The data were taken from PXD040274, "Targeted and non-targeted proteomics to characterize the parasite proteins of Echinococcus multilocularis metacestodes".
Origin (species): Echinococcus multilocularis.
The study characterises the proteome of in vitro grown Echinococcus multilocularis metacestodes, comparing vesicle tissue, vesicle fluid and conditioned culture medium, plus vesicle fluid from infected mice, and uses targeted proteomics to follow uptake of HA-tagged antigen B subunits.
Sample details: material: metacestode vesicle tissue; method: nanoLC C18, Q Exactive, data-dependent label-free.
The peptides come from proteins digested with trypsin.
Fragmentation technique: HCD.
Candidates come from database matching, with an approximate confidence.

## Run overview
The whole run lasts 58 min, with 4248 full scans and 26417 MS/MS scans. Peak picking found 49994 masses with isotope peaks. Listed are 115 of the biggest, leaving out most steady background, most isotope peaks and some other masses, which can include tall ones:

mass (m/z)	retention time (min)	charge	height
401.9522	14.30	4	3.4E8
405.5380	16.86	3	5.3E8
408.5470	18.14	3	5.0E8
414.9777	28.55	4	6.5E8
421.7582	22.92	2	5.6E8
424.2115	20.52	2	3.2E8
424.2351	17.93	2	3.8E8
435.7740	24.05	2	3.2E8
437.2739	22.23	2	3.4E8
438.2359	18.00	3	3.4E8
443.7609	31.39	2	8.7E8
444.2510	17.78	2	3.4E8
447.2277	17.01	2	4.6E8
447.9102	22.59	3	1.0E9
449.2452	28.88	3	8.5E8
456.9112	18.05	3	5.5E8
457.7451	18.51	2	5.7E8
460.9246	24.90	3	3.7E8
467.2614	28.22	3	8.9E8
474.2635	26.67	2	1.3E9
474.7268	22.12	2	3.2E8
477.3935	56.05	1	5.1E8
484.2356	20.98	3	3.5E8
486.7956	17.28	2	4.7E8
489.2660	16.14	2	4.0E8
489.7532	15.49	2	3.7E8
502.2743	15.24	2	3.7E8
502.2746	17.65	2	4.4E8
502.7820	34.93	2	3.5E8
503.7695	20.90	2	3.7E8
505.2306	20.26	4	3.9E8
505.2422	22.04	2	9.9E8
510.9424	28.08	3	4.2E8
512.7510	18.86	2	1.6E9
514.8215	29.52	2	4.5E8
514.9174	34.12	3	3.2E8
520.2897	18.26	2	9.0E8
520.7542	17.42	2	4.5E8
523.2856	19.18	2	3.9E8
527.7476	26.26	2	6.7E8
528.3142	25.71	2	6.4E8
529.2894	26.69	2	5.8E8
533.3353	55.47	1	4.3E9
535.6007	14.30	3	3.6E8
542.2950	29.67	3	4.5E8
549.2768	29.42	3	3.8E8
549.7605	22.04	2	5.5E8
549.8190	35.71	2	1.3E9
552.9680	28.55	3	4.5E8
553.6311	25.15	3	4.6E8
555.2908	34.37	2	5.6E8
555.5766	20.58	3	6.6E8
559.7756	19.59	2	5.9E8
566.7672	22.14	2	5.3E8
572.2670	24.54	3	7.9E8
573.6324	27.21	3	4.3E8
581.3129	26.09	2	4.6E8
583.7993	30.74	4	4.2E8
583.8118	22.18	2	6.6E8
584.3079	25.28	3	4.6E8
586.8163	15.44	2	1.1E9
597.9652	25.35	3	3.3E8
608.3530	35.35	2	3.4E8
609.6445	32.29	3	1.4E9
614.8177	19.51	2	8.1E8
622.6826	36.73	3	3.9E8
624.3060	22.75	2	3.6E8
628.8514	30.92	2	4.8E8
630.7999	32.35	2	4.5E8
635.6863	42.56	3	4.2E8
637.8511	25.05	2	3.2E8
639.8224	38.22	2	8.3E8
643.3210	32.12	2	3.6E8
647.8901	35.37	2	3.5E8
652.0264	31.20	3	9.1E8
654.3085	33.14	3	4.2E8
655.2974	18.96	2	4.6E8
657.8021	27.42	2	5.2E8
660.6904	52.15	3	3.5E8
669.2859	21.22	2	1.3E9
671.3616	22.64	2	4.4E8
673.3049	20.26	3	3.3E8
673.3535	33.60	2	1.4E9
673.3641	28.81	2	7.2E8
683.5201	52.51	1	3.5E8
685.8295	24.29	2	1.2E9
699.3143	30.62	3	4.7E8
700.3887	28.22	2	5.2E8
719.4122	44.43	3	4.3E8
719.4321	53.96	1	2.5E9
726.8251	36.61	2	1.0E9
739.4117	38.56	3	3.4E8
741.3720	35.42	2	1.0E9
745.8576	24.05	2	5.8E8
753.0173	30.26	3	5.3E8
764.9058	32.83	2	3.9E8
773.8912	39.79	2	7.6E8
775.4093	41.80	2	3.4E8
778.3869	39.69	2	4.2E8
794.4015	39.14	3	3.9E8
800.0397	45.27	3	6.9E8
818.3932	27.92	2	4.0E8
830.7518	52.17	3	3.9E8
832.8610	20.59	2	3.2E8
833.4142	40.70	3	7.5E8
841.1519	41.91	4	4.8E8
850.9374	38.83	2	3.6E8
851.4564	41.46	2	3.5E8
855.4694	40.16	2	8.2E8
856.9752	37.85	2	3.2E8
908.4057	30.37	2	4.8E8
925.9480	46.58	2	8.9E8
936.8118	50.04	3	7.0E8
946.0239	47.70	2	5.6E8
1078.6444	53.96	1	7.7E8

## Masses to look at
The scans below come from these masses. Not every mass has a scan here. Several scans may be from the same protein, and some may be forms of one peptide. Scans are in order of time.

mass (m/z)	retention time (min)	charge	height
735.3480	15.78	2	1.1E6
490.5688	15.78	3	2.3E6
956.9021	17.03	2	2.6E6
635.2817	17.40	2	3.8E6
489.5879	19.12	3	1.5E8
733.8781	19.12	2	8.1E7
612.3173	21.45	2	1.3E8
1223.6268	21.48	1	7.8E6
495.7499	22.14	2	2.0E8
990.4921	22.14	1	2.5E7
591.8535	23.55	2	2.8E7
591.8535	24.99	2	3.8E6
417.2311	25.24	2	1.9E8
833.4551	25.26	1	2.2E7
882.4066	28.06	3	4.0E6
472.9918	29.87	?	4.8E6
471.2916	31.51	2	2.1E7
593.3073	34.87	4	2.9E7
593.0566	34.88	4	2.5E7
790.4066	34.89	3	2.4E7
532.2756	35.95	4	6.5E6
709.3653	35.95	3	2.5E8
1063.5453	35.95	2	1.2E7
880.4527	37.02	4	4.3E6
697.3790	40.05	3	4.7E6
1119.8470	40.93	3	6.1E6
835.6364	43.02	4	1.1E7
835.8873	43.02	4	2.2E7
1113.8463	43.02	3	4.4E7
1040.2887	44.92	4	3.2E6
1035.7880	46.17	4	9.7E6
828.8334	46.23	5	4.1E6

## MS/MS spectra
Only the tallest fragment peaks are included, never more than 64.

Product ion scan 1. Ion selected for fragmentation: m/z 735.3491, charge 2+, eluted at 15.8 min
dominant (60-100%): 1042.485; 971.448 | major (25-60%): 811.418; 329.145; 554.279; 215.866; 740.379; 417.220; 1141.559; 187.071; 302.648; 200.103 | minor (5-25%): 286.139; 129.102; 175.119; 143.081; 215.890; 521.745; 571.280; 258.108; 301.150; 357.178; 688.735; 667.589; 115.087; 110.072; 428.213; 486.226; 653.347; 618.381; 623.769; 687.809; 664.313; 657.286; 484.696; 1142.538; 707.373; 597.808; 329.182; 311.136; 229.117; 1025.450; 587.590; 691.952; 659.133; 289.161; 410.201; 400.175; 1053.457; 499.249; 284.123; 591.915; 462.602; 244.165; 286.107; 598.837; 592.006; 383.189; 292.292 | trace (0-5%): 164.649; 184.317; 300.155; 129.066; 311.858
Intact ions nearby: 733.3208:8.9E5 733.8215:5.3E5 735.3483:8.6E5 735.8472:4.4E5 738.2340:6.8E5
Sequence: AAGEVAC[+57.0215]ASVHGANR [secure, 99%]
Peak assignments:
ion	m/z
immonium H	110.072
a2	115.087
internal-AG	129.066
b2	143.081
y1	175.119
internal-GE	187.071
b3	200.103
internal-EV	229.117
internal-AGE	258.108
internal-GEV	286.139
y2	289.161
internal-EVA	300.155
a4	301.150
b4-18	311.136
b4	329.145
internal-AGEV	357.178
b5-18	410.201
y4	417.220
b5	428.213
y9(2+)	486.226
b6	499.249
y10(2+)	521.745
y5	554.279
y11(2+)	571.280
y6	653.347
y13(2+)	664.313
y7	740.379
y8	811.418
y9	971.448
y10-17	1025.450
y10	1042.485
y11	1141.559

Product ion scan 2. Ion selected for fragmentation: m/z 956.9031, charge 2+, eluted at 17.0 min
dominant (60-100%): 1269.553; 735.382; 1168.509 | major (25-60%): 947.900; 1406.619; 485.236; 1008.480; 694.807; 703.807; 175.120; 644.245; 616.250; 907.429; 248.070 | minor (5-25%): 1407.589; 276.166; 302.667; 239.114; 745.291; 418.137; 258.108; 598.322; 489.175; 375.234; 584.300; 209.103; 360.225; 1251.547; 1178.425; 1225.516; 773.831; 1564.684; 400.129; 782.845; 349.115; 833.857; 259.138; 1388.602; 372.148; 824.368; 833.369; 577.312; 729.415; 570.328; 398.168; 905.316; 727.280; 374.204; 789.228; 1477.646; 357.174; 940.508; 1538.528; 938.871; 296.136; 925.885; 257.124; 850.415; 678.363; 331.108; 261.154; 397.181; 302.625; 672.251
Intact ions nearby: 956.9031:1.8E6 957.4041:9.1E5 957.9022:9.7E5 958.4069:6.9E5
Sequence: SC[+57.0215]TSAHTC[+57.0215]TGDGTAMVTR [secure, 99%]
Peak assignments:
ion	m/z
y1	175.120
internal-AH	209.103
internal-HT	239.114
b2	248.070
y2-17	259.138
y2	276.166
internal-SAH	296.136
b3-18	331.108
b3	349.115
y3	375.234
internal-TSAH	397.181
b4-18	418.137
b5-18	489.175
y5	577.312
a6	616.250
b6	644.245
y6	678.363
y13-18(2+)	694.807
y13(2+)	703.807
b7-18	727.280
y7	735.382
b7	745.291
y15-18(2+)	773.831
y15(2+)	782.845
y16-18(2+)	824.368
y16(2+)	833.369
y8	850.415
b8	905.316
y9	907.429
precursor-18(2+)	947.900
y10	1008.480
y11	1168.509
b11	1178.425
y12-18	1251.547
y12	1269.553
y13-18	1388.602
y13	1406.619
y14	1477.646
y15	1564.684

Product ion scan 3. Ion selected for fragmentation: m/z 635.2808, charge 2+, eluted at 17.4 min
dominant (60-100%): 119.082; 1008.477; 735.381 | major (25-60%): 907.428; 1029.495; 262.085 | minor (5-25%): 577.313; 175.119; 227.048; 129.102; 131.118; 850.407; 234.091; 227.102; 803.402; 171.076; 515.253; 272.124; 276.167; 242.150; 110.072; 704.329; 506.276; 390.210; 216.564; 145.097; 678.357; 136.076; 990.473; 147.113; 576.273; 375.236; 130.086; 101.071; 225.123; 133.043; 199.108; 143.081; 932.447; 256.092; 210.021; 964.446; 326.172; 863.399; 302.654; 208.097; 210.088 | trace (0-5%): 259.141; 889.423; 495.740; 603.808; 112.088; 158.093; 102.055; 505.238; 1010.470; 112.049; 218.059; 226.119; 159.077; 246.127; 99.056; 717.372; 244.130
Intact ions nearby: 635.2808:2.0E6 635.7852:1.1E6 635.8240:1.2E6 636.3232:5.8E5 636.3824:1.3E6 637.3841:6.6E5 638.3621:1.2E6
Against scan 2, the neutral mass is about 643.24 Da lighter. Shared peaks include that scan's y2, y3, y5, y6, y7, y8, y9 and y10.
Sequence: TC[+57.0215]TGDGTAMVTR [secure, 99%]
Peak assignments:
ion	m/z
immonium R-17	112.088
immonium C(cam)	133.043
y1-17	158.093
internal-TG	159.077
y1	175.119
a2	234.091
y2-17	259.141
b2	262.085
y2	276.167
y3	375.236
y10-18(2+)	495.740
y4	506.276
y5	577.313
y6	678.357
y7-18	717.372
y7	735.381
y8	850.407
y9-18	889.423
y9	907.428
y10-18	990.473
y10	1008.477

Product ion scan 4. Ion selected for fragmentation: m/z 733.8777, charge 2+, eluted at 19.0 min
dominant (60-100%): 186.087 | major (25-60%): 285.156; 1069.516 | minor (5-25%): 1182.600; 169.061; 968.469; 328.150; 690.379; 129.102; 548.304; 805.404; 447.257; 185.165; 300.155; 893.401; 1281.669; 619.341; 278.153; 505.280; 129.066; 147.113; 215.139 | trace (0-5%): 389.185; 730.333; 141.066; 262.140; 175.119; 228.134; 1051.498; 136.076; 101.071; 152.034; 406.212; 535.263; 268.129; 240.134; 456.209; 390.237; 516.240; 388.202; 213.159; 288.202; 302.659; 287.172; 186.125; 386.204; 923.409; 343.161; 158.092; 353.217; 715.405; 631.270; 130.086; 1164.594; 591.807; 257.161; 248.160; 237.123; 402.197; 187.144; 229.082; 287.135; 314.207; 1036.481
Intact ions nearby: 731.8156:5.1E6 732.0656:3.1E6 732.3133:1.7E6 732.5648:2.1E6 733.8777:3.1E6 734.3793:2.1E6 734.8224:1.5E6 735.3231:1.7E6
Sequence: GQVITYDAATGKDK [secure, 99%]
Peak assignments:
ion	m/z
immonium Q	101.071
y1-18	129.102
y1-17	130.086
immonium Y	136.076
y1	147.113
a2	158.092
b2-17	169.061
internal-VI-28	185.165
b2	186.087
internal-GK	186.125
internal-IT-28	187.144
internal-VI	213.159
internal-IT	215.139
internal-QV	228.134
a3	257.161
y2	262.140
b3-17	268.129
b3	285.156
internal-TGK	287.172
internal-VIT	314.207
y3	390.237
internal-TGKD	402.197
y4	447.257
y10(2+)	535.263
y5	548.304
y11(2+)	591.807
y6	619.341
y7	690.379
y8	805.404
y9	968.469
y10-18	1051.498
y10	1069.516
y11-18	1164.594
y11	1182.600
y12	1281.669

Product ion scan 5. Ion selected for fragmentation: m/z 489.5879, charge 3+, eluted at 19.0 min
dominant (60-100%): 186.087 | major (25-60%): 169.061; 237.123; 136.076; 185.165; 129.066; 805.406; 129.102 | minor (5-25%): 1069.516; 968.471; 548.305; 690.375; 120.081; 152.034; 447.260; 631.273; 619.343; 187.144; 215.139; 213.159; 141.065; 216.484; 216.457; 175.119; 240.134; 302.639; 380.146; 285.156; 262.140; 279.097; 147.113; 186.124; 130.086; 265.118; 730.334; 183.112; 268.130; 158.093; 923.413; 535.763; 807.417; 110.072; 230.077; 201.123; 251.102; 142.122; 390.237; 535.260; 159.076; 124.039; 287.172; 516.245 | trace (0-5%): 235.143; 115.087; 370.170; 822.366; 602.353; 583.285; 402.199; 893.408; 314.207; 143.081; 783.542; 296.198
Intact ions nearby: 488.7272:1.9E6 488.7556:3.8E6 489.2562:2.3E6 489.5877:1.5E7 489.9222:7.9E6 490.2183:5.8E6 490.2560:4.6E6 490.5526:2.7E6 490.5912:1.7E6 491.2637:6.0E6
Same neutral mass as scan 4, in a different charge state and at about the same time. Recurring here: scan 4's y4, y5, y6, y7, y8, y9, y10 and y10(2+).
Sequence: GQVITYDAATGKDK [secure, 99%]
Peak assignments:
ion	m/z
internal-AA-28	115.087
y1-18	129.102
y1-17	130.086
immonium Y	136.076
internal-TG-18	141.065
internal-AA	143.081
y1	147.113
a2	158.093
internal-TG	159.076
b2-17	169.061
internal-VI-28	185.165
b2	186.087
internal-GK	186.124
internal-IT-28	187.144
internal-VI	213.159
internal-IT	215.139
internal-TY-28	237.123
internal-YD-28	251.102
y2	262.140
internal-TY	265.118
b3-17	268.130
internal-YD	279.097
b3	285.156
internal-TGK	287.172
internal-VIT-18	296.198
internal-VIT	314.207
internal-TYD	380.146
y3	390.237
internal-TGKD	402.199
y4	447.260
y10(2+)	535.260
y10(2+) iso1	535.763
y5	548.305
y11-17(2+)	583.285
y6	619.343
y7	690.375
y8	805.406
y9	968.471
y10	1069.516

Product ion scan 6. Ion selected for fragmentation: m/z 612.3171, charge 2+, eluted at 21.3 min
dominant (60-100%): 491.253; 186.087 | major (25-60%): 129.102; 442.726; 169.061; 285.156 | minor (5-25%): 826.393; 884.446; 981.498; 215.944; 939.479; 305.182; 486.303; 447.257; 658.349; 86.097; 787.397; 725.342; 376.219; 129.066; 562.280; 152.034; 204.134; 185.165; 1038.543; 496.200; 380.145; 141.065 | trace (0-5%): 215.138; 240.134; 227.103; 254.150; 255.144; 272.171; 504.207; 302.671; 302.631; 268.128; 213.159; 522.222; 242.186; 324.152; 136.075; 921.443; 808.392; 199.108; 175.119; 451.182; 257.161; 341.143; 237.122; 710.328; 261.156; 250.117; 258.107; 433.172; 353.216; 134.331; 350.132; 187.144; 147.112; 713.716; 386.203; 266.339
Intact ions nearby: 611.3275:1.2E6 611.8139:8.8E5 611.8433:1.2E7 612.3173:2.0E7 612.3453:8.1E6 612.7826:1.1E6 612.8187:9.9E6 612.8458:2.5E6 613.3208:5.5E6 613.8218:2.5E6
Against scan 4, this peptide measures about 243.12 Da lighter. The peaks in common include scan 4's b2, b3 and y1. Shifted by that mass: that scan's y4 to 204.134 (y2 here), y5 to 305.182 (y3 here), y6 to 376.219 (y4 here), y7 to 447.257 (y5 here), y8 to 562.280 (y6 here).
Sequence: GQVITYDAATGK [secure, 99%]
Peak assignments:
ion	m/z
immonium L/I	86.097
y1-18	129.102
immonium Y	136.075
y1	147.112
b2-17	169.061
internal-VI-28	185.165
b2	186.087
internal-IT-28	187.144
y2	204.134
internal-VI	213.159
internal-IT	215.138
a3	257.161
internal-DAA	258.107
b3-17	268.128
b3	285.156
y3	305.182
internal-YDA	350.132
y4	376.219
internal-TYD	380.145
y5	447.257
internal-TYDA	451.182
y6	562.280
y7	725.342
y8-18	808.392
y8	826.393
y9	939.479
y10	1038.543
Looks chimeric with: LKPPEGDTLPR (2+), giving y1 175.119, b2 242.186, y2 272.171, y4 486.303, y6 658.349, y7 787.397, y8 884.446, y9 981.498

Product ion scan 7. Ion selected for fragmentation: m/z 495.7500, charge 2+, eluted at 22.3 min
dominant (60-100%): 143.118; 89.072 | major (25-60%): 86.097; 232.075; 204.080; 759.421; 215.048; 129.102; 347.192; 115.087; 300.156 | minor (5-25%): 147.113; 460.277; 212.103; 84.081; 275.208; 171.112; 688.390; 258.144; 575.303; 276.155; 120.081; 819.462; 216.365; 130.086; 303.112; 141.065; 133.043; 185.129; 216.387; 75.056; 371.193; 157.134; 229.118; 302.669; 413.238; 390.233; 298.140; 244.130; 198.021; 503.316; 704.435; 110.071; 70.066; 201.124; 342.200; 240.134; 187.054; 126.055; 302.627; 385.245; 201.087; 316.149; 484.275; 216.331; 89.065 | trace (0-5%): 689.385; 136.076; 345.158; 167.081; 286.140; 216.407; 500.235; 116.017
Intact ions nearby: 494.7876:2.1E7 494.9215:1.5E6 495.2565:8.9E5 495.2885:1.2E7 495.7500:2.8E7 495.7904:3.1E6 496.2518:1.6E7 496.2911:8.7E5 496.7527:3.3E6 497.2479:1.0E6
Sequence: AC[+57.0215]ALDIAEK [secure, 99%]
Peak assignments:
ion	m/z
immonium K-17	84.081
immonium L/I	86.097
y1-18	129.102
y1-17	130.086
immonium C(cam)	133.043
y1	147.113
a2	204.080
b2	232.075
y2-18	258.144
y2	276.155
internal-ALD	300.156
b3	303.112
internal-LDI	342.200
internal-C[+57.0215]AL	345.158
y3	347.192
internal-ALDI	413.238
y4	460.277
y5	575.303
y6	688.390
y7	759.421

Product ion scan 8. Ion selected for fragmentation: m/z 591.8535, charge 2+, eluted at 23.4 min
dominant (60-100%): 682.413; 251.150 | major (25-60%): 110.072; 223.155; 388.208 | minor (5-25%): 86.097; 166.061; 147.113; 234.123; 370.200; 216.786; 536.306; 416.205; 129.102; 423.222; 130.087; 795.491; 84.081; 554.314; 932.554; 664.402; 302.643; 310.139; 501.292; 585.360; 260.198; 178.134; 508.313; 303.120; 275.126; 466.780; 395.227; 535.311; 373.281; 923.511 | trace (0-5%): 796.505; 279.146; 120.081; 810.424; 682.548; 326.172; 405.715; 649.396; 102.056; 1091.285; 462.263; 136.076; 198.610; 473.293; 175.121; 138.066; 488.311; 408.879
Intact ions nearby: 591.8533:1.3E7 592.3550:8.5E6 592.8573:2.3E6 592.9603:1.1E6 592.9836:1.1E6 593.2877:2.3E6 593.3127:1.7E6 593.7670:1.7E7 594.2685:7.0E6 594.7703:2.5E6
Sequence: LHHLPPDLLK [secure, 99%]
Peak assignments:
ion	m/z
immonium K-17	84.081
immonium L/I	86.097
immonium H	110.072
y1-18	129.102
y1-17	130.087
y1	147.113
a2	223.155
b2	251.150
y2	260.198
internal-HH	275.126
internal-PPD	310.139
internal-PDL	326.172
b3-18	370.200
y3	373.281
b3	388.208
b7(2+)	405.715
internal-LPPD	423.222
b8(2+)	462.263
y8(2+)	466.780
y4	488.311
b4	501.292
y9(2+)	535.311
internal-PPDLL	536.306
y5	585.360
y6-18	664.402
y6	682.413
y7	795.491
b7	810.424
b8	923.511
y8	932.554

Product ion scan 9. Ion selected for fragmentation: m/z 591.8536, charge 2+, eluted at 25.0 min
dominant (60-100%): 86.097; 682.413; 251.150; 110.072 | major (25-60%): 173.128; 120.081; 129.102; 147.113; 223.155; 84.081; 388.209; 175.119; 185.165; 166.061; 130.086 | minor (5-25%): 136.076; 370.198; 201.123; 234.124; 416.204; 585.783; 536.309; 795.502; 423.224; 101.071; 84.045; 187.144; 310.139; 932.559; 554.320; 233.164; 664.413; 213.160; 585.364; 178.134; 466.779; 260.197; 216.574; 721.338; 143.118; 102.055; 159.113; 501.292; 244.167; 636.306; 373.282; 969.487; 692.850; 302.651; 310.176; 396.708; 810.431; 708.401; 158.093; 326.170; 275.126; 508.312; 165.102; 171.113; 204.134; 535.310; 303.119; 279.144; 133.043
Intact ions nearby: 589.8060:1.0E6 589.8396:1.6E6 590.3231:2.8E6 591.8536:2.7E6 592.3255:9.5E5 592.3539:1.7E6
Same precursor as scan 8, but 2 min later. Recurring here: scan 8's y2, y3, y5, y6, y7, y8, y8(2+) and y9(2+).
Sequence: LHHLPPDLLK [secure, 99%]
Peak assignments:
ion	m/z
immonium K-17	84.081
immonium L/I	86.097
immonium H	110.072
y1-18	129.102
y1-17	130.086
y1	147.113
a2	223.155
b2	251.150
y2	260.197
internal-HH	275.126
internal-PPD	310.139
internal-PDL	326.170
b3-18	370.198
y3	373.282
b3	388.209
b7-18(2+)	396.708
internal-LPPD	423.224
y8(2+)	466.779
b4	501.292
y9(2+)	535.310
internal-PPDLL	536.309
y5	585.364
y6	682.413
y7	795.502
b7	810.431
y8	932.559

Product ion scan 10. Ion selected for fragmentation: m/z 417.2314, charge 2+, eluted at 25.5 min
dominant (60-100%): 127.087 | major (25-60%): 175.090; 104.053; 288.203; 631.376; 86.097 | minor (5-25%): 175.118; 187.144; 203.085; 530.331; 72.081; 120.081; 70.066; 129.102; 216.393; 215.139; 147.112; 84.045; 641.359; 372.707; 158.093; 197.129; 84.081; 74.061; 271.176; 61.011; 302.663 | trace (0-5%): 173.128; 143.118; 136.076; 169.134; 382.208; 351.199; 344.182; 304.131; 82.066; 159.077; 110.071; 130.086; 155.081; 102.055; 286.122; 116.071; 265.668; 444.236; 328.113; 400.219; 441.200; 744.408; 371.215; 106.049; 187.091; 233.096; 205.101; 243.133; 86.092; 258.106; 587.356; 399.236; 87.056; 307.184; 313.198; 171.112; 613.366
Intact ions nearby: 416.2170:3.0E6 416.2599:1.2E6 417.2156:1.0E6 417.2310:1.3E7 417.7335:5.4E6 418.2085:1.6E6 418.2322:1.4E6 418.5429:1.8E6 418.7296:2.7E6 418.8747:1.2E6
Sequence: AMTIEIR [secure, 98%]
Peak assignments:
ion	m/z
immonium T	74.061
immonium E-18	84.045
immonium L/I	86.097
immonium E	102.055
immonium M	104.053
y1-17	158.093
a2	175.090
y1	175.118
internal-TI-28	187.144
internal-TI-18	197.129
b2	203.085
internal-MT-28	205.101
internal-TI	215.139
internal-MT	233.096
internal-IE	243.133
y4(2+)	265.668
y2-17	271.176
b3-18	286.122
y2	288.203
b3	304.131
y5-18(2+)	307.184
internal-TIE	344.182
y6-18(2+)	372.707
y3-18	399.236
y3-17	400.219
y4	530.331
y5-18	613.366
y5	631.376
y6-18	744.408

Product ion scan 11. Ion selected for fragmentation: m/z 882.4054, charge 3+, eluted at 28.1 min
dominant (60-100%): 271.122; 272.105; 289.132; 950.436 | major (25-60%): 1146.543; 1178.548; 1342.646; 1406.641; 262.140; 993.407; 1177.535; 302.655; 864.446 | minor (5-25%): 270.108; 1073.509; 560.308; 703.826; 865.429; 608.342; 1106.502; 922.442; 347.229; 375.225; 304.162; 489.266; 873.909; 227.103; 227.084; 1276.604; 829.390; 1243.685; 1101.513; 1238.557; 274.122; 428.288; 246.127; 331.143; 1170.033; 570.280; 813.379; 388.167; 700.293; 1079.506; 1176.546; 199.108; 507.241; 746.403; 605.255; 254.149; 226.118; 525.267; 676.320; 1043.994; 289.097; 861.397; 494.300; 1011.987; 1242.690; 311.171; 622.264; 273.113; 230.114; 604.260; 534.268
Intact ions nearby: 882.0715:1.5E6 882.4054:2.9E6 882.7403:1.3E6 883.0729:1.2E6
Sequence: C[+57.0215]KPGDFGPELHPETGM[+15.9949]ESVANIDK with an M+1 precursor [probable, 90%]
Peak assignments:
ion	m/z
internal-PE-28	199.108
internal-PE	227.103
y2	262.140
internal-PGD	270.108
b2-18	271.122
b2-17	272.105
b2	289.132
y3	375.225
y4	489.266
y5	560.308
y13(2+)	703.826
y7	746.403
b18(2+)	993.407
y19-64(2+)	1011.987
y19(2+)	1043.994
a10	1073.509
y10	1079.506
b10	1101.513
y22-64(2+)	1146.543
y22-17(2+)	1170.033
y22(2+)	1178.548
b11	1238.557
y13-64	1342.646
y13	1406.641

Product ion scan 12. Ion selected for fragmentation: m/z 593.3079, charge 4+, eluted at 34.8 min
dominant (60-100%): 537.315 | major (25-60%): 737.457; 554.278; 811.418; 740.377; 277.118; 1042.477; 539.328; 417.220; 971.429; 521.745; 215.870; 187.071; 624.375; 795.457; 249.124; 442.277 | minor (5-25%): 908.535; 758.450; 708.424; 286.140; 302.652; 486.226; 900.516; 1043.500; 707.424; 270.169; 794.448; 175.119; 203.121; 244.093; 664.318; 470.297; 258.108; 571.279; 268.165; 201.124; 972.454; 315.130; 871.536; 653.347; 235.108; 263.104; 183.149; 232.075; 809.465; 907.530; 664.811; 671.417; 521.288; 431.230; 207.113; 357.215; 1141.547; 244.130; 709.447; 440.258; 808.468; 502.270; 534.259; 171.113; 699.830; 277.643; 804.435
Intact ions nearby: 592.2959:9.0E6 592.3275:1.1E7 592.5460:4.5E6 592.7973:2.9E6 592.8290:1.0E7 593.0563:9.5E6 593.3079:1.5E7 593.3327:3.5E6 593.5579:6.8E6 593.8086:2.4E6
Sequence: DKIIPGLYAAGEVAC[+57.0215]ASVHGANR with an M+1 precursor [secure, 99%]
Peak assignments:
ion	m/z
y1	175.119
b2	244.130
internal-AGE	258.108
internal-IPG	268.165
y5(2+)	277.643
internal-GEV	286.140
b3	357.215
y4	417.220
internal-PGLY	431.230
b4	470.297
y9(2+)	486.226
y10(2+)	521.745
y5	554.278
y11(2+)	571.279
b6	624.375
y6	653.347
y13(2+)	664.318
y14(2+)	699.830
b7	737.457
y7	740.377
y8	811.418
b8	900.516
y10	1042.477
y11	1141.547

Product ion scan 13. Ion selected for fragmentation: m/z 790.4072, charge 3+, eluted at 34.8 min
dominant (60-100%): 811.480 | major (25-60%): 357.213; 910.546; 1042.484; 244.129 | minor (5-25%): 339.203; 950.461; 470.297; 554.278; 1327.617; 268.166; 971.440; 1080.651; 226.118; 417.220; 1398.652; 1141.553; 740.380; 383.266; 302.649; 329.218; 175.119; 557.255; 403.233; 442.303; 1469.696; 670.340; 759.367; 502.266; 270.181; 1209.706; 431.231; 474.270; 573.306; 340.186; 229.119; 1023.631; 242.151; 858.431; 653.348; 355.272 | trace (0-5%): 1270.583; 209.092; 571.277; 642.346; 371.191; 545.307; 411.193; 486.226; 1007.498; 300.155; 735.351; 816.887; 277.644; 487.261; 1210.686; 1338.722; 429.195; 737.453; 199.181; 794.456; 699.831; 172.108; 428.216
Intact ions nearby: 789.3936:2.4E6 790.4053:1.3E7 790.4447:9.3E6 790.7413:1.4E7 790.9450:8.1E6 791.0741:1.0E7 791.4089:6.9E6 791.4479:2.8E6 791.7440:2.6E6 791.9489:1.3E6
Against scan 1, this peptide measures about 899.52 Da heavier. Recurring here: scan 1's y5, y6, y7, y9, y9(2+), y10, y11 and y11(2+).
Sequence: DKIIPGLYAAGEVAC[+57.0215]ASVHGANR [secure, 99%]
Peak assignments:
ion	m/z
y1	175.119
b2-18	226.118
internal-EV	229.119
b2	244.129
internal-IPG	268.166
y5(2+)	277.644
internal-EVA	300.155
a3	329.218
b3-18	339.203
b3-17	340.186
internal-KII	355.272
b3	357.213
y4	417.220
internal-PGLY	431.231
a4	442.303
b4	470.297
y9(2+)	486.226
internal-PGLYA	502.266
y5	554.278
y11(2+)	571.277
internal-PGLYAA	573.306
y6	653.348
y14(2+)	699.831
y15(2+)	735.351
b7	737.453
y7	740.380
y16(2+)	816.887
y19(2+)	950.461
y9	971.440
y10	1042.484
y11	1141.553
y13	1327.617
y14	1398.652
y15	1469.696

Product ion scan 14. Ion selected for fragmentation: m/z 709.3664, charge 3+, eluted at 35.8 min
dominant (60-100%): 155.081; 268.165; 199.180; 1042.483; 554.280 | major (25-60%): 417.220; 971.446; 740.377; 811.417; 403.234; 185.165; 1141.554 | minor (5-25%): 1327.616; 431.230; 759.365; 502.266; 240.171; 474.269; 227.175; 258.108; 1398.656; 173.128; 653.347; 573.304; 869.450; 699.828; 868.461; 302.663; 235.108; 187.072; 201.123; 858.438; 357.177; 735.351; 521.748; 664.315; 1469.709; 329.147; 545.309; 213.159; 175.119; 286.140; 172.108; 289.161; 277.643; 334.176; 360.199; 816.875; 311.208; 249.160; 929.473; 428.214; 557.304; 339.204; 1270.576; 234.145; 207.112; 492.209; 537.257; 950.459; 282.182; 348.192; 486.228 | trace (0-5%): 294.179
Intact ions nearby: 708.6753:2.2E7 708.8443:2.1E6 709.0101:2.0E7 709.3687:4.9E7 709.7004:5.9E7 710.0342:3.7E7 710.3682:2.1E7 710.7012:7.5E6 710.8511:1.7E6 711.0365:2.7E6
Against scan 13, the neutral mass is about 243.12 Da lighter. Recurring here: that scan's y10, y11, y13, y14, y14(2+), y15(2+), y16(2+) and y19(2+). Shifted by that mass: scan 13's b4 to 227.175 (b2 here).
Sequence: IIPGLYAAGEVAC[+57.0215]ASVHGANR [secure, 99%]
Peak assignments:
ion	m/z
internal-PG	155.081
y1	175.119
internal-GE	187.072
a2	199.180
internal-YA-28	207.112
b2	227.175
internal-YA	235.108
internal-AGE	258.108
internal-IPG	268.165
y5(2+)	277.643
internal-GEV	286.140
y2	289.161
internal-AAGE	329.147
internal-GLY	334.176
internal-LYA	348.192
internal-AGEV	357.177
y3	360.199
y4	417.220
internal-PGLY	431.230
y9(2+)	486.228
internal-PGLYA	502.266
y10(2+)	521.748
y5-17	537.257
y5	554.280
internal-PGLYAA	573.304
y6	653.347
y13(2+)	664.315
y14(2+)	699.828
y15(2+)	735.351
y7	740.377
y8	811.417
y16(2+)	816.875
y19(2+)	950.459
y9	971.446
y10	1042.483
y11	1141.554
y13	1327.616
y14	1398.656

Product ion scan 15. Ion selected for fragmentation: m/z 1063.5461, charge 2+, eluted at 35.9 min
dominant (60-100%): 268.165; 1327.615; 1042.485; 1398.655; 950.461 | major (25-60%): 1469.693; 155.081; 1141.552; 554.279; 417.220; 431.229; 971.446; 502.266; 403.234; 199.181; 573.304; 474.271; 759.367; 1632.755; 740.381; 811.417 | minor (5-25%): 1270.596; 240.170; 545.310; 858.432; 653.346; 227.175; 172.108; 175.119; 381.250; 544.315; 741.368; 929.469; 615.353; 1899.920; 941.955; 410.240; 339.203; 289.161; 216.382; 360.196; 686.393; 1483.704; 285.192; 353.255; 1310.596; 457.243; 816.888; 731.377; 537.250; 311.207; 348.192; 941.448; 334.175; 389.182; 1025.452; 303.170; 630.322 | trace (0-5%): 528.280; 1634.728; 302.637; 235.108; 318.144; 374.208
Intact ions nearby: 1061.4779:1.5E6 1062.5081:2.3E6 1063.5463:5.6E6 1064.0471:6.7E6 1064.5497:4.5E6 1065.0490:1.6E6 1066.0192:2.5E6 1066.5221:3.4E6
The same neutral mass as scan 14, in a different charge state and at about the same time. Shared peaks include that scan's y8, y9, y10, y11, y13, y14, y16(2+) and y19(2+).
Sequence: IIPGLYAAGEVAC[+57.0215]ASVHGANR [secure, 99%]
Peak assignments:
ion	m/z
internal-PG	155.081
y1	175.119
a2	199.181
b2	227.175
internal-YA	235.108
internal-IPG	268.165
y2	289.161
internal-GLY	334.175
internal-LYA	348.192
a4	353.255
y3	360.196
b4	381.250
y4	417.220
internal-PGLY	431.229
internal-PGLYA	502.266
y5-17	537.250
y5	554.279
internal-PGLYAA	573.304
y6	653.346
y7	740.381
y8	811.417
y16(2+)	816.888
y19-18(2+)	941.448
y19-17(2+)	941.955
y19(2+)	950.461
y9	971.446
y10-17	1025.452
y10	1042.485
y11	1141.552
y12	1270.596
y13-17	1310.596
y13	1327.615
y14	1398.655
y15	1469.693
y16	1632.755
y19	1899.920

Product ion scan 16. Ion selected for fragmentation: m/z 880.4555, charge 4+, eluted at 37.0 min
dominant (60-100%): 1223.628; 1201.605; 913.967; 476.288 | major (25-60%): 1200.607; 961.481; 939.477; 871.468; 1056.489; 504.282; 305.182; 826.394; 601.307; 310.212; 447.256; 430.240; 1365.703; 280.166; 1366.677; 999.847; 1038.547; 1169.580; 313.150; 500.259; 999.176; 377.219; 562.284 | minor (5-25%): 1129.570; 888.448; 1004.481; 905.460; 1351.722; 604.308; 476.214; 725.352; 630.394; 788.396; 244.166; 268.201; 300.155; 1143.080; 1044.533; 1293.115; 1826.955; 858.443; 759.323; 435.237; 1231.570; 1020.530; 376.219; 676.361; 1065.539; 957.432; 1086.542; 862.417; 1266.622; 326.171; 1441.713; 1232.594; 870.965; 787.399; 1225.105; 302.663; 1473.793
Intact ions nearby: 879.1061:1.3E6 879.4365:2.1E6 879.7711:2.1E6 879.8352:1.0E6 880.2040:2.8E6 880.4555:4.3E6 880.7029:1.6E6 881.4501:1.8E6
Sequence: EPVPVLPTVHYNMGGVPTNYKGQVITYDAATGK with an M+2 precursor [secure, 98%]
Peak assignments:
ion	m/z
y3	305.182
internal-PVL	310.212
internal-PTN	313.150
b3	326.171
y4	376.219
internal-PTVH	435.237
y5	447.256
internal-PTNY	476.214
b5-18	504.282
y6	562.284
internal-PTNYK	604.308
y13(2+)	676.361
y7	725.352
b15-18(2+)	787.399
y8	826.394
y24(3+)	862.417
y17-17(2+)	905.460
y17(2+)	913.967
y9	939.477
y27(3+)	961.481
y28(3+)	999.176
y20(2+)	1020.530
y10	1038.547
y12	1223.628
y24(2+)	1293.115
y13	1351.722
y27(2+)	1441.713

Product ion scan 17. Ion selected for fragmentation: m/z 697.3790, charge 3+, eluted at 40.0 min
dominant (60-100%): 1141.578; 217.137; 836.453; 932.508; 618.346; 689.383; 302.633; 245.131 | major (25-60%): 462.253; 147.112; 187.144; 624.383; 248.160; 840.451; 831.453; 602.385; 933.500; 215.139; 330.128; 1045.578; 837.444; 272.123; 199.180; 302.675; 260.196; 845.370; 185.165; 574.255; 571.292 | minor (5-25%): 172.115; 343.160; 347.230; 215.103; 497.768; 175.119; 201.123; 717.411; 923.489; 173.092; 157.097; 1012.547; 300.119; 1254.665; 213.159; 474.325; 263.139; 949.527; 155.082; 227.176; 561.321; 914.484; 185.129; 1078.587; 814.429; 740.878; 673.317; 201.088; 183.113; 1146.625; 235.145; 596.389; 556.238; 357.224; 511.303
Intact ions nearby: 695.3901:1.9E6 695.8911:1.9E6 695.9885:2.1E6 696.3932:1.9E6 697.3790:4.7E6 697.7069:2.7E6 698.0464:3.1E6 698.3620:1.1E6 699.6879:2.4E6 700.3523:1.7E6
Sequence: SRLPGISETAEIFAGVDVTK [secure, 99%]
Peak assignments:
ion	m/z
y1	147.112
internal-PG	155.082
internal-GV	157.097
internal-TA	173.092
internal-IS-18	183.113
internal-AE	201.088
internal-IS	201.123
internal-VD	215.103
y2	248.160
internal-GVD	272.123
internal-AGVD	343.160
y3	347.230
b3	357.224
y4	462.253
b10-18(2+)	497.768
b5	511.303
y5	561.321
b11(2+)	571.292
a6	596.389
y6	618.346
b6	624.383
y7	689.383
y8	836.453
b8	840.451
b9-18	923.489
y9-17	932.508
y9	949.527
b10	1012.547
y10	1078.587
b11	1141.578
b12	1254.665
Looks chimeric with: MLVDDVGDVTITNDGATILK (3+), giving b2 245.131, y2 260.196, y4 474.325, b5 574.255, y6 602.385, b6 673.317, y7 717.411, y8 831.453, b8 845.370

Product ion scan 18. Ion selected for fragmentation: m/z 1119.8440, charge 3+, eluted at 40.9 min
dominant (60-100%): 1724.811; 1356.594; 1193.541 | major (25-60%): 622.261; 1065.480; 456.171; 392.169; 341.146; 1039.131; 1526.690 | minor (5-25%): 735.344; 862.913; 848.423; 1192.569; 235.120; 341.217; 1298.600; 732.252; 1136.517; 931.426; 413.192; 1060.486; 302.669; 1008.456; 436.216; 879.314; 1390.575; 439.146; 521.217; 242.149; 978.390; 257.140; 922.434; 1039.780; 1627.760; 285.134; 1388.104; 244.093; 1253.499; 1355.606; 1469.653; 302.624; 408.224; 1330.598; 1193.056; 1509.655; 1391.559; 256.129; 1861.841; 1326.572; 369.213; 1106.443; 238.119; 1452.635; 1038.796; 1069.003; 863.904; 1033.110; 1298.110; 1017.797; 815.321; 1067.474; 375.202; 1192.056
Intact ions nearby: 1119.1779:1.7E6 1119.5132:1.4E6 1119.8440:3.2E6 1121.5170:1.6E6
Sequence: AGLPNEDM[+15.9949]EFVQ[+0.9840]FHPTGIYGAGC[+57.0215]LITEGC[+57.0215]R with an M+1 precursor [favoured, 80%]; alternatively AGLPNEDM[+15.9949]EFVQFHPTGIYGAGC[+57.0215]LITEGC[+57.0215]R with an M+2 precursor [outside chance, 5%]; alternatively none of these [outside chance, 15%]
Peak assignments (first sequence):
ion	m/z
internal-HP	235.120
internal-PTG-18	238.119
b3	242.149
internal-NE	244.093
internal-PTG	256.129
internal-FH-28	257.140
internal-FH	285.134
y5-18(2+)	302.624
internal-PNE	341.146
internal-PTGI	369.213
y3	392.169
b5-17	436.216
internal-PNED	456.171
y4	521.217
y5	622.261
internal-PNEDM[+15.9949]E	732.252
y6	735.344
y7	848.423
y16(2+)	862.913
y17-18(2+)	922.434
y17(2+)	931.426
y8	1008.456
y19-18(2+)	1060.486
y9	1065.480
y10	1136.517
y21(2+)	1192.569
y11	1193.541
y23-64(2+)	1298.600
y23(2+)	1330.598
y12	1356.594
y24(2+)	1388.104
y25(2+)	1452.635
y26(2+)	1509.655
y14	1526.690
y15	1627.760
y16	1724.811
y17	1861.841

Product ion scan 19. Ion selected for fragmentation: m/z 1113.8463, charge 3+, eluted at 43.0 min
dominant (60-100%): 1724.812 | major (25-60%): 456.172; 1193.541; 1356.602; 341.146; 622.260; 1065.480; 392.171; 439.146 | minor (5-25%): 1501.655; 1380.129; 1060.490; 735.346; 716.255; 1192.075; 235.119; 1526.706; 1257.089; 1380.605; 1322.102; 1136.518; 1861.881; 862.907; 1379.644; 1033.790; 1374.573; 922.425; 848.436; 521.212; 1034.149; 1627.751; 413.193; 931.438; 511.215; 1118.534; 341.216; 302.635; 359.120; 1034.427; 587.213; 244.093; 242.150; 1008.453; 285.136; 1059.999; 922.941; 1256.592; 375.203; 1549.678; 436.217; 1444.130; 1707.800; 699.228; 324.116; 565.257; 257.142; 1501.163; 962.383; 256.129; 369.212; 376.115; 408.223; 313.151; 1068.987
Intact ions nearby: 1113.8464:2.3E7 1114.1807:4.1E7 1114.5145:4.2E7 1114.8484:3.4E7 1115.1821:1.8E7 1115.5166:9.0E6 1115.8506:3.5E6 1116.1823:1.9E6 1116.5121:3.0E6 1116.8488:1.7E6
Sequence: AGLPNEDMEFVQFHPTGIYGAGC[+57.0215]LITEGC[+57.0215]R [secure, 99%]
Peak assignments:
ion	m/z
internal-HP	235.119
b3	242.150
internal-NE	244.093
internal-PTG	256.129
internal-FH-28	257.142
internal-FH	285.136
internal-PNE	341.146
internal-NED	359.120
internal-PTGI	369.212
internal-FVQ	375.203
internal-EDM	376.115
y3	392.171
internal-QFH	413.193
b5-17	436.217
internal-PNED	456.172
y4	521.212
b6-17	565.257
internal-PNEDM	587.213
y5	622.260
internal-PNEDME	716.255
y6	735.346
y7	848.436
y16(2+)	862.907
y17-18(2+)	922.425
y17(2+)	931.438
y8	1008.453
y19-18(2+)	1059.999
y19-17(2+)	1060.490
y9	1065.480
y19(2+)	1068.987
y20(2+)	1118.534
y10	1136.518
y21(2+)	1192.075
y11	1193.541
y22(2+)	1256.592
y22(2+) iso1	1257.089
y23(2+)	1322.102
y12	1356.602
y25(2+)	1444.130
y26(2+)	1501.163
y26(2+) iso1	1501.655
y14	1526.706
y27(2+)	1549.678
y15	1627.751
y16-17	1707.800
y16	1724.812
y17	1861.881

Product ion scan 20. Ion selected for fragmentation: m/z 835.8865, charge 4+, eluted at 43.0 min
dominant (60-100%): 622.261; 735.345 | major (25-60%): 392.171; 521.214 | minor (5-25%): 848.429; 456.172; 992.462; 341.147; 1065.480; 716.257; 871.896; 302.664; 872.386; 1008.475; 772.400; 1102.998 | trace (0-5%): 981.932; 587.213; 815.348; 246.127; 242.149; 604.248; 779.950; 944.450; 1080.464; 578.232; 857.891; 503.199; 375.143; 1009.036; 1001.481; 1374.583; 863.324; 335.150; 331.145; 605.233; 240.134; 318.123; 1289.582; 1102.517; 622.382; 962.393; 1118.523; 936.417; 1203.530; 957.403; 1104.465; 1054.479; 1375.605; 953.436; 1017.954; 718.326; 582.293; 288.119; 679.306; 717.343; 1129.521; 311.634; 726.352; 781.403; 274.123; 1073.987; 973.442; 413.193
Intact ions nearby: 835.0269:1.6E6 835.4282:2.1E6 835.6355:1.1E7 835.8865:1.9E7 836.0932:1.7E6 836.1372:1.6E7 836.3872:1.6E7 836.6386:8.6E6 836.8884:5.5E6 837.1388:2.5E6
Sequence: AGLPNEDMEFVQFHPTGIYGAGC[+57.0215]LITEGC[+57.0215]R with an M+1 precursor [secure, 98%]
Peak assignments:
ion	m/z
b3	242.149
internal-C[+57.0215]L-28	246.127
internal-C[+57.0215]L	274.123
internal-TEG	288.119
y5(2+)	311.634
y2-17	318.123
internal-GC[+57.0215]L	331.145
y2	335.150
internal-PNE	341.147
y3-17	375.143
y3	392.171
internal-QFH	413.193
internal-PNED	456.172
y4-18	503.199
y4	521.214
b6	582.293
internal-PNEDM	587.213
y5-18	604.248
y5-17	605.233
y5	622.261
b7-18	679.306
internal-PNEDME	716.257
y6	735.345
y7	848.429
b9	957.403
b18(2+)	992.462
y9	1065.480
b20(2+)	1102.517
b10	1104.465
b21-17(2+)	1129.521
b11	1203.530

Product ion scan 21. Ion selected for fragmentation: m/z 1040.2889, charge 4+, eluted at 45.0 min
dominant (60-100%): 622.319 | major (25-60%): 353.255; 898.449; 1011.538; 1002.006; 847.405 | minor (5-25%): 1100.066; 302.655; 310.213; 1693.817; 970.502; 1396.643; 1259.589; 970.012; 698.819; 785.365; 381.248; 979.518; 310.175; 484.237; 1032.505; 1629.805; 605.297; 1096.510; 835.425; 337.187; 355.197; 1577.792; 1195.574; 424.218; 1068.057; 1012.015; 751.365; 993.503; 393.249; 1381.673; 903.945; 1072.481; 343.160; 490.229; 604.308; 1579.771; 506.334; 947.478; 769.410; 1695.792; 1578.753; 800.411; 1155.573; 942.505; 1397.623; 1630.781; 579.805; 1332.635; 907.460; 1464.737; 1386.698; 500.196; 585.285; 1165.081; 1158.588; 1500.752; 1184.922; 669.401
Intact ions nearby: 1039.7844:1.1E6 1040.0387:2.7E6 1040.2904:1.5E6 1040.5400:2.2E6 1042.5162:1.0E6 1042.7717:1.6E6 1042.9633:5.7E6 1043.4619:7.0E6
Sequence: LPGISETAEIFAGVDVTKEPVPVLPTVHYNM[+15.9949]GGVPTNYK with an M+2 precursor [probable, 90%]
Peak assignments:
ion	m/z
y5-18(2+)	302.655
y2	310.175
internal-PVL	310.213
internal-KEP-18	337.187
internal-AGVD	343.160
a4	353.255
internal-KEP	355.197
b4	381.248
internal-PVPV	393.249
y3	424.218
internal-PGISE	484.237
internal-PVPVL	506.334
internal-PGISET	585.285
y5-18	604.308
y5-17	605.297
y5	622.319
y12(2+)	698.819
b8	769.410
y8	835.425
y15(2+)	847.405
b9	898.449
y16(2+)	903.945
y18-64(2+)	970.012
b19-18(2+)	970.502
b19(2+)	979.518
y18-17(2+)	993.503
y18(2+)	1002.006
b10	1011.538
y10-64	1032.505
y10	1096.510
y20(2+)	1100.066
y21-18(2+)	1155.573
b11	1158.588
y11-64	1195.574
y11	1259.589
y12-64	1332.635
y12	1396.643
b15	1500.752
y14-18	1578.753
y15-64	1629.805
y15	1693.817

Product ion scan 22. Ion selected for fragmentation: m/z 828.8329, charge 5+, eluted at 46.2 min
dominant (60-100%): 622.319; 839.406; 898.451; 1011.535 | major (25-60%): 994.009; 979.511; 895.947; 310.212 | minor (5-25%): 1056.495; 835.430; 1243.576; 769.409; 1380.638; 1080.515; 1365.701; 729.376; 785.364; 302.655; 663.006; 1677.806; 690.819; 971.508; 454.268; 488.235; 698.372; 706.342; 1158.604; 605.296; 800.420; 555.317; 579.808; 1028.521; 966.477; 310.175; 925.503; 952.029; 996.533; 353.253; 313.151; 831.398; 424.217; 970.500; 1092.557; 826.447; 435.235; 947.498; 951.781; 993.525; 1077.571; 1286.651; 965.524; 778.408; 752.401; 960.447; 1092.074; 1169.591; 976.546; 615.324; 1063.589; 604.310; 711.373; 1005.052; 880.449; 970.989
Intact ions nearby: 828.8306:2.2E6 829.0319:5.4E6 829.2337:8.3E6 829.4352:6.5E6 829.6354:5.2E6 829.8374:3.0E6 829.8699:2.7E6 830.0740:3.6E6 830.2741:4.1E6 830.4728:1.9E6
Sequence: LPGISETAEIFAGVDVTKEPVPVLPTVHYNMGGVPTNYK [secure, 99%]
Peak assignments:
ion	m/z
y5-18(2+)	302.655
y2	310.175
internal-PVL	310.212
internal-PTN	313.151
y3	424.217
internal-PTVH	435.235
internal-KEPV	454.268
y5-18	604.310
y5-17	605.296
y5	622.319
y18(3+)	663.006
y12(2+)	690.819
b7	698.372
b8	769.409
y7	778.408
y8	835.430
y15(2+)	839.406
y16(2+)	895.947
b9	898.451
y9	966.477
b19-18(2+)	970.500
b19-17(2+)	970.989
b19(2+)	979.511
b10-18	993.525
y18(2+)	994.009
b10	1011.535
b21(2+)	1077.571
y10	1080.515
y20(2+)	1092.074
b11	1158.604
y11	1243.576
b13	1286.651
y12	1380.638
y15	1677.806

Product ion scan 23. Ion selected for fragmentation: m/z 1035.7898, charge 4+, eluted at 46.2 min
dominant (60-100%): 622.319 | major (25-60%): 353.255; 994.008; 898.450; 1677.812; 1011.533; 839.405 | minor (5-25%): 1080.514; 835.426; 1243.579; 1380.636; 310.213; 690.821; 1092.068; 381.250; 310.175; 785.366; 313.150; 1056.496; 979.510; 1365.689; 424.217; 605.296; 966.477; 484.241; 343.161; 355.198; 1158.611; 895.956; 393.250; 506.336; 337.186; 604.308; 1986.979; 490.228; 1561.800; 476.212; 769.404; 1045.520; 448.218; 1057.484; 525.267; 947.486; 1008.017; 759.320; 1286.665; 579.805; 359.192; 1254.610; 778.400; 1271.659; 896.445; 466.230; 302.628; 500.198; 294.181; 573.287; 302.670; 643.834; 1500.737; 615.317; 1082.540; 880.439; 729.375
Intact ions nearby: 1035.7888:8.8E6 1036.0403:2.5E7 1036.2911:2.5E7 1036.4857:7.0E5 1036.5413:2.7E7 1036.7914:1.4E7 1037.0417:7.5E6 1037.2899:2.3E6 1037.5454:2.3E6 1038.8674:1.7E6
Same neutral mass as scan 22, in a different charge state and at about the same time. Shared peaks include scan 22's y11, y12, y12(2+), y15, y15(2+), y16(2+), y18(2+) and y20(2+).
Sequence: LPGISETAEIFAGVDVTKEPVPVLPTVHYNMGGVPTNYK [secure, 99%]
Peak assignments:
ion	m/z
internal-PVP	294.181
y2	310.175
internal-PVL	310.213
internal-PTN	313.150
internal-KEP-18	337.186
internal-AGVD	343.161
a4	353.255
internal-KEP	355.198
internal-TKE	359.192
b4	381.250
internal-PVPV	393.250
y3	424.217
internal-PTNY	476.212
internal-PGISE	484.241
internal-PVPVL	506.336
y4	525.267
y5-18	604.308
y5-17	605.296
y5	622.319
y12(2+)	690.821
b8	769.404
y7	778.400
y8	835.426
y15(2+)	839.405
b9-18	880.439
y16(2+)	895.956
b9	898.450
y9	966.477
b19(2+)	979.510
y18(2+)	994.008
b10	1011.533
y10	1080.514
y20(2+)	1092.068
b11	1158.611
y11	1243.579
b13	1286.665
y12	1380.636
b15	1500.737
y15	1677.812

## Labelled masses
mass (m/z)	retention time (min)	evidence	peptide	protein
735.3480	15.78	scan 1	AAGEVAC[+57.0215]ASVHGANR	Succinate dehydrogenase [ubiquinone] flavoprotein subunit, mitochondrial (A0A068Y498)
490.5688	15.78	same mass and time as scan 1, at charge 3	AAGEVAC[+57.0215]ASVHGANR	Succinate dehydrogenase [ubiquinone] flavoprotein subunit, mitochondrial (A0A068Y498)
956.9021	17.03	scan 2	SC[+57.0215]TSAHTC[+57.0215]TGDGTAMVTR	Succinate dehydrogenase [ubiquinone] flavoprotein subunit, mitochondrial (A0A068Y498)
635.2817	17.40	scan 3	TC[+57.0215]TGDGTAMVTR	Succinate dehydrogenase [ubiquinone] flavoprotein subunit, mitochondrial (A0A068Y498)
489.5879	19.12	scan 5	GQVITYDAATGKDK	Succinate dehydrogenase [ubiquinone] flavoprotein subunit, mitochondrial (A0A068Y498)
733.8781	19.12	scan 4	GQVITYDAATGKDK	Succinate dehydrogenase [ubiquinone] flavoprotein subunit, mitochondrial (A0A068Y498)
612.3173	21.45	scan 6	GQVITYDAATGK	Succinate dehydrogenase [ubiquinone] flavoprotein subunit, mitochondrial (A0A068Y498)
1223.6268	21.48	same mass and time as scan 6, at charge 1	GQVITYDAATGK	Succinate dehydrogenase [ubiquinone] flavoprotein subunit, mitochondrial (A0A068Y498)
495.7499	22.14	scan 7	AC[+57.0215]ALDIAEK	Succinate dehydrogenase [ubiquinone] flavoprotein subunit, mitochondrial (A0A068Y498)
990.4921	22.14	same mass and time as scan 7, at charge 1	AC[+57.0215]ALDIAEK	Succinate dehydrogenase [ubiquinone] flavoprotein subunit, mitochondrial (A0A068Y498)
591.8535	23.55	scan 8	LHHLPPDLLK	Succinate dehydrogenase [ubiquinone] flavoprotein subunit, mitochondrial (A0A068Y498)
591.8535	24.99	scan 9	LHHLPPDLLK	Succinate dehydrogenase [ubiquinone] flavoprotein subunit, mitochondrial (A0A068Y498)
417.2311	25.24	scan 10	AMTIEIR	Succinate dehydrogenase [ubiquinone] flavoprotein subunit, mitochondrial (A0A068Y498)
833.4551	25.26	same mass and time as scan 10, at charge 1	AMTIEIR	Succinate dehydrogenase [ubiquinone] flavoprotein subunit, mitochondrial (A0A068Y498)
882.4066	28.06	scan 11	C[+57.0215]KPGDFGPELHPETGM[+15.9949]ESVANIDK with an M+1 precursor	Succinate dehydrogenase [ubiquinone] flavoprotein subunit, mitochondrial (A0A068Y498)
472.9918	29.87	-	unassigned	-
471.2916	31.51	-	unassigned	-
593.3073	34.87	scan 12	DKIIPGLYAAGEVAC[+57.0215]ASVHGANR with an M+1 precursor	Succinate dehydrogenase [ubiquinone] flavoprotein subunit, mitochondrial (A0A068Y498)
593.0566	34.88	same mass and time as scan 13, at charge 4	DKIIPGLYAAGEVAC[+57.0215]ASVHGANR	Succinate dehydrogenase [ubiquinone] flavoprotein subunit, mitochondrial (A0A068Y498)
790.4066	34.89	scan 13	DKIIPGLYAAGEVAC[+57.0215]ASVHGANR	Succinate dehydrogenase [ubiquinone] flavoprotein subunit, mitochondrial (A0A068Y498)
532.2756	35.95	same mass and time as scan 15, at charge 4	IIPGLYAAGEVAC[+57.0215]ASVHGANR	Succinate dehydrogenase [ubiquinone] flavoprotein subunit, mitochondrial (A0A068Y498)
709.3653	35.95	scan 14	IIPGLYAAGEVAC[+57.0215]ASVHGANR	Succinate dehydrogenase [ubiquinone] flavoprotein subunit, mitochondrial (A0A068Y498)
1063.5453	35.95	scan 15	IIPGLYAAGEVAC[+57.0215]ASVHGANR	Succinate dehydrogenase [ubiquinone] flavoprotein subunit, mitochondrial (A0A068Y498)
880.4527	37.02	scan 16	EPVPVLPTVHYNMGGVPTNYKGQVITYDAATGK with an M+2 precursor	Succinate dehydrogenase [ubiquinone] flavoprotein subunit, mitochondrial (A0A068Y498)
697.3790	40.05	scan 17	SRLPGISETAEIFAGVDVTK	Succinate dehydrogenase [ubiquinone] flavoprotein subunit, mitochondrial (A0A068Y498)
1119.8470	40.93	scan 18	AGLPNEDM[+15.9949]EFVQ[+0.9840]FHPTGIYGAGC[+57.0215]LITEGC[+57.0215]R with an M+1 precursor (uncertain)	Succinate dehydrogenase [ubiquinone] flavoprotein subunit, mitochondrial (A0A068Y498)
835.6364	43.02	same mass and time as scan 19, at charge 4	AGLPNEDMEFVQFHPTGIYGAGC[+57.0215]LITEGC[+57.0215]R	Succinate dehydrogenase [ubiquinone] flavoprotein subunit, mitochondrial (A0A068Y498)
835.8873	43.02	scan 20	AGLPNEDMEFVQFHPTGIYGAGC[+57.0215]LITEGC[+57.0215]R with an M+1 precursor	Succinate dehydrogenase [ubiquinone] flavoprotein subunit, mitochondrial (A0A068Y498)
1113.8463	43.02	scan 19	AGLPNEDMEFVQFHPTGIYGAGC[+57.0215]LITEGC[+57.0215]R	Succinate dehydrogenase [ubiquinone] flavoprotein subunit, mitochondrial (A0A068Y498)
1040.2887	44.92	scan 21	LPGISETAEIFAGVDVTKEPVPVLPTVHYNM[+15.9949]GGVPTNYK with an M+2 precursor	Succinate dehydrogenase [ubiquinone] flavoprotein subunit, mitochondrial (A0A068Y498)
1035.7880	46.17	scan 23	LPGISETAEIFAGVDVTKEPVPVLPTVHYNMGGVPTNYK	Succinate dehydrogenase [ubiquinone] flavoprotein subunit, mitochondrial (A0A068Y498)
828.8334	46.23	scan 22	LPGISETAEIFAGVDVTKEPVPVLPTVHYNMGGVPTNYK	Succinate dehydrogenase [ubiquinone] flavoprotein subunit, mitochondrial (A0A068Y498)

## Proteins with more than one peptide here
- Scans 1, 2, 3, 4, 5, 6, 7, 8, 9, 10, 11, 12, 13, 14, 15, 16, 17, 18, 19, 20, 21, 22 and 23: 15 peptides of Succinate dehydrogenase [ubiquinone] flavoprotein subunit, mitochondrial (EmuJ_000422600, A0A068Y498). These scans cover residues 259-306, 340-346, 362-447 and 462-494 of its 661 residues.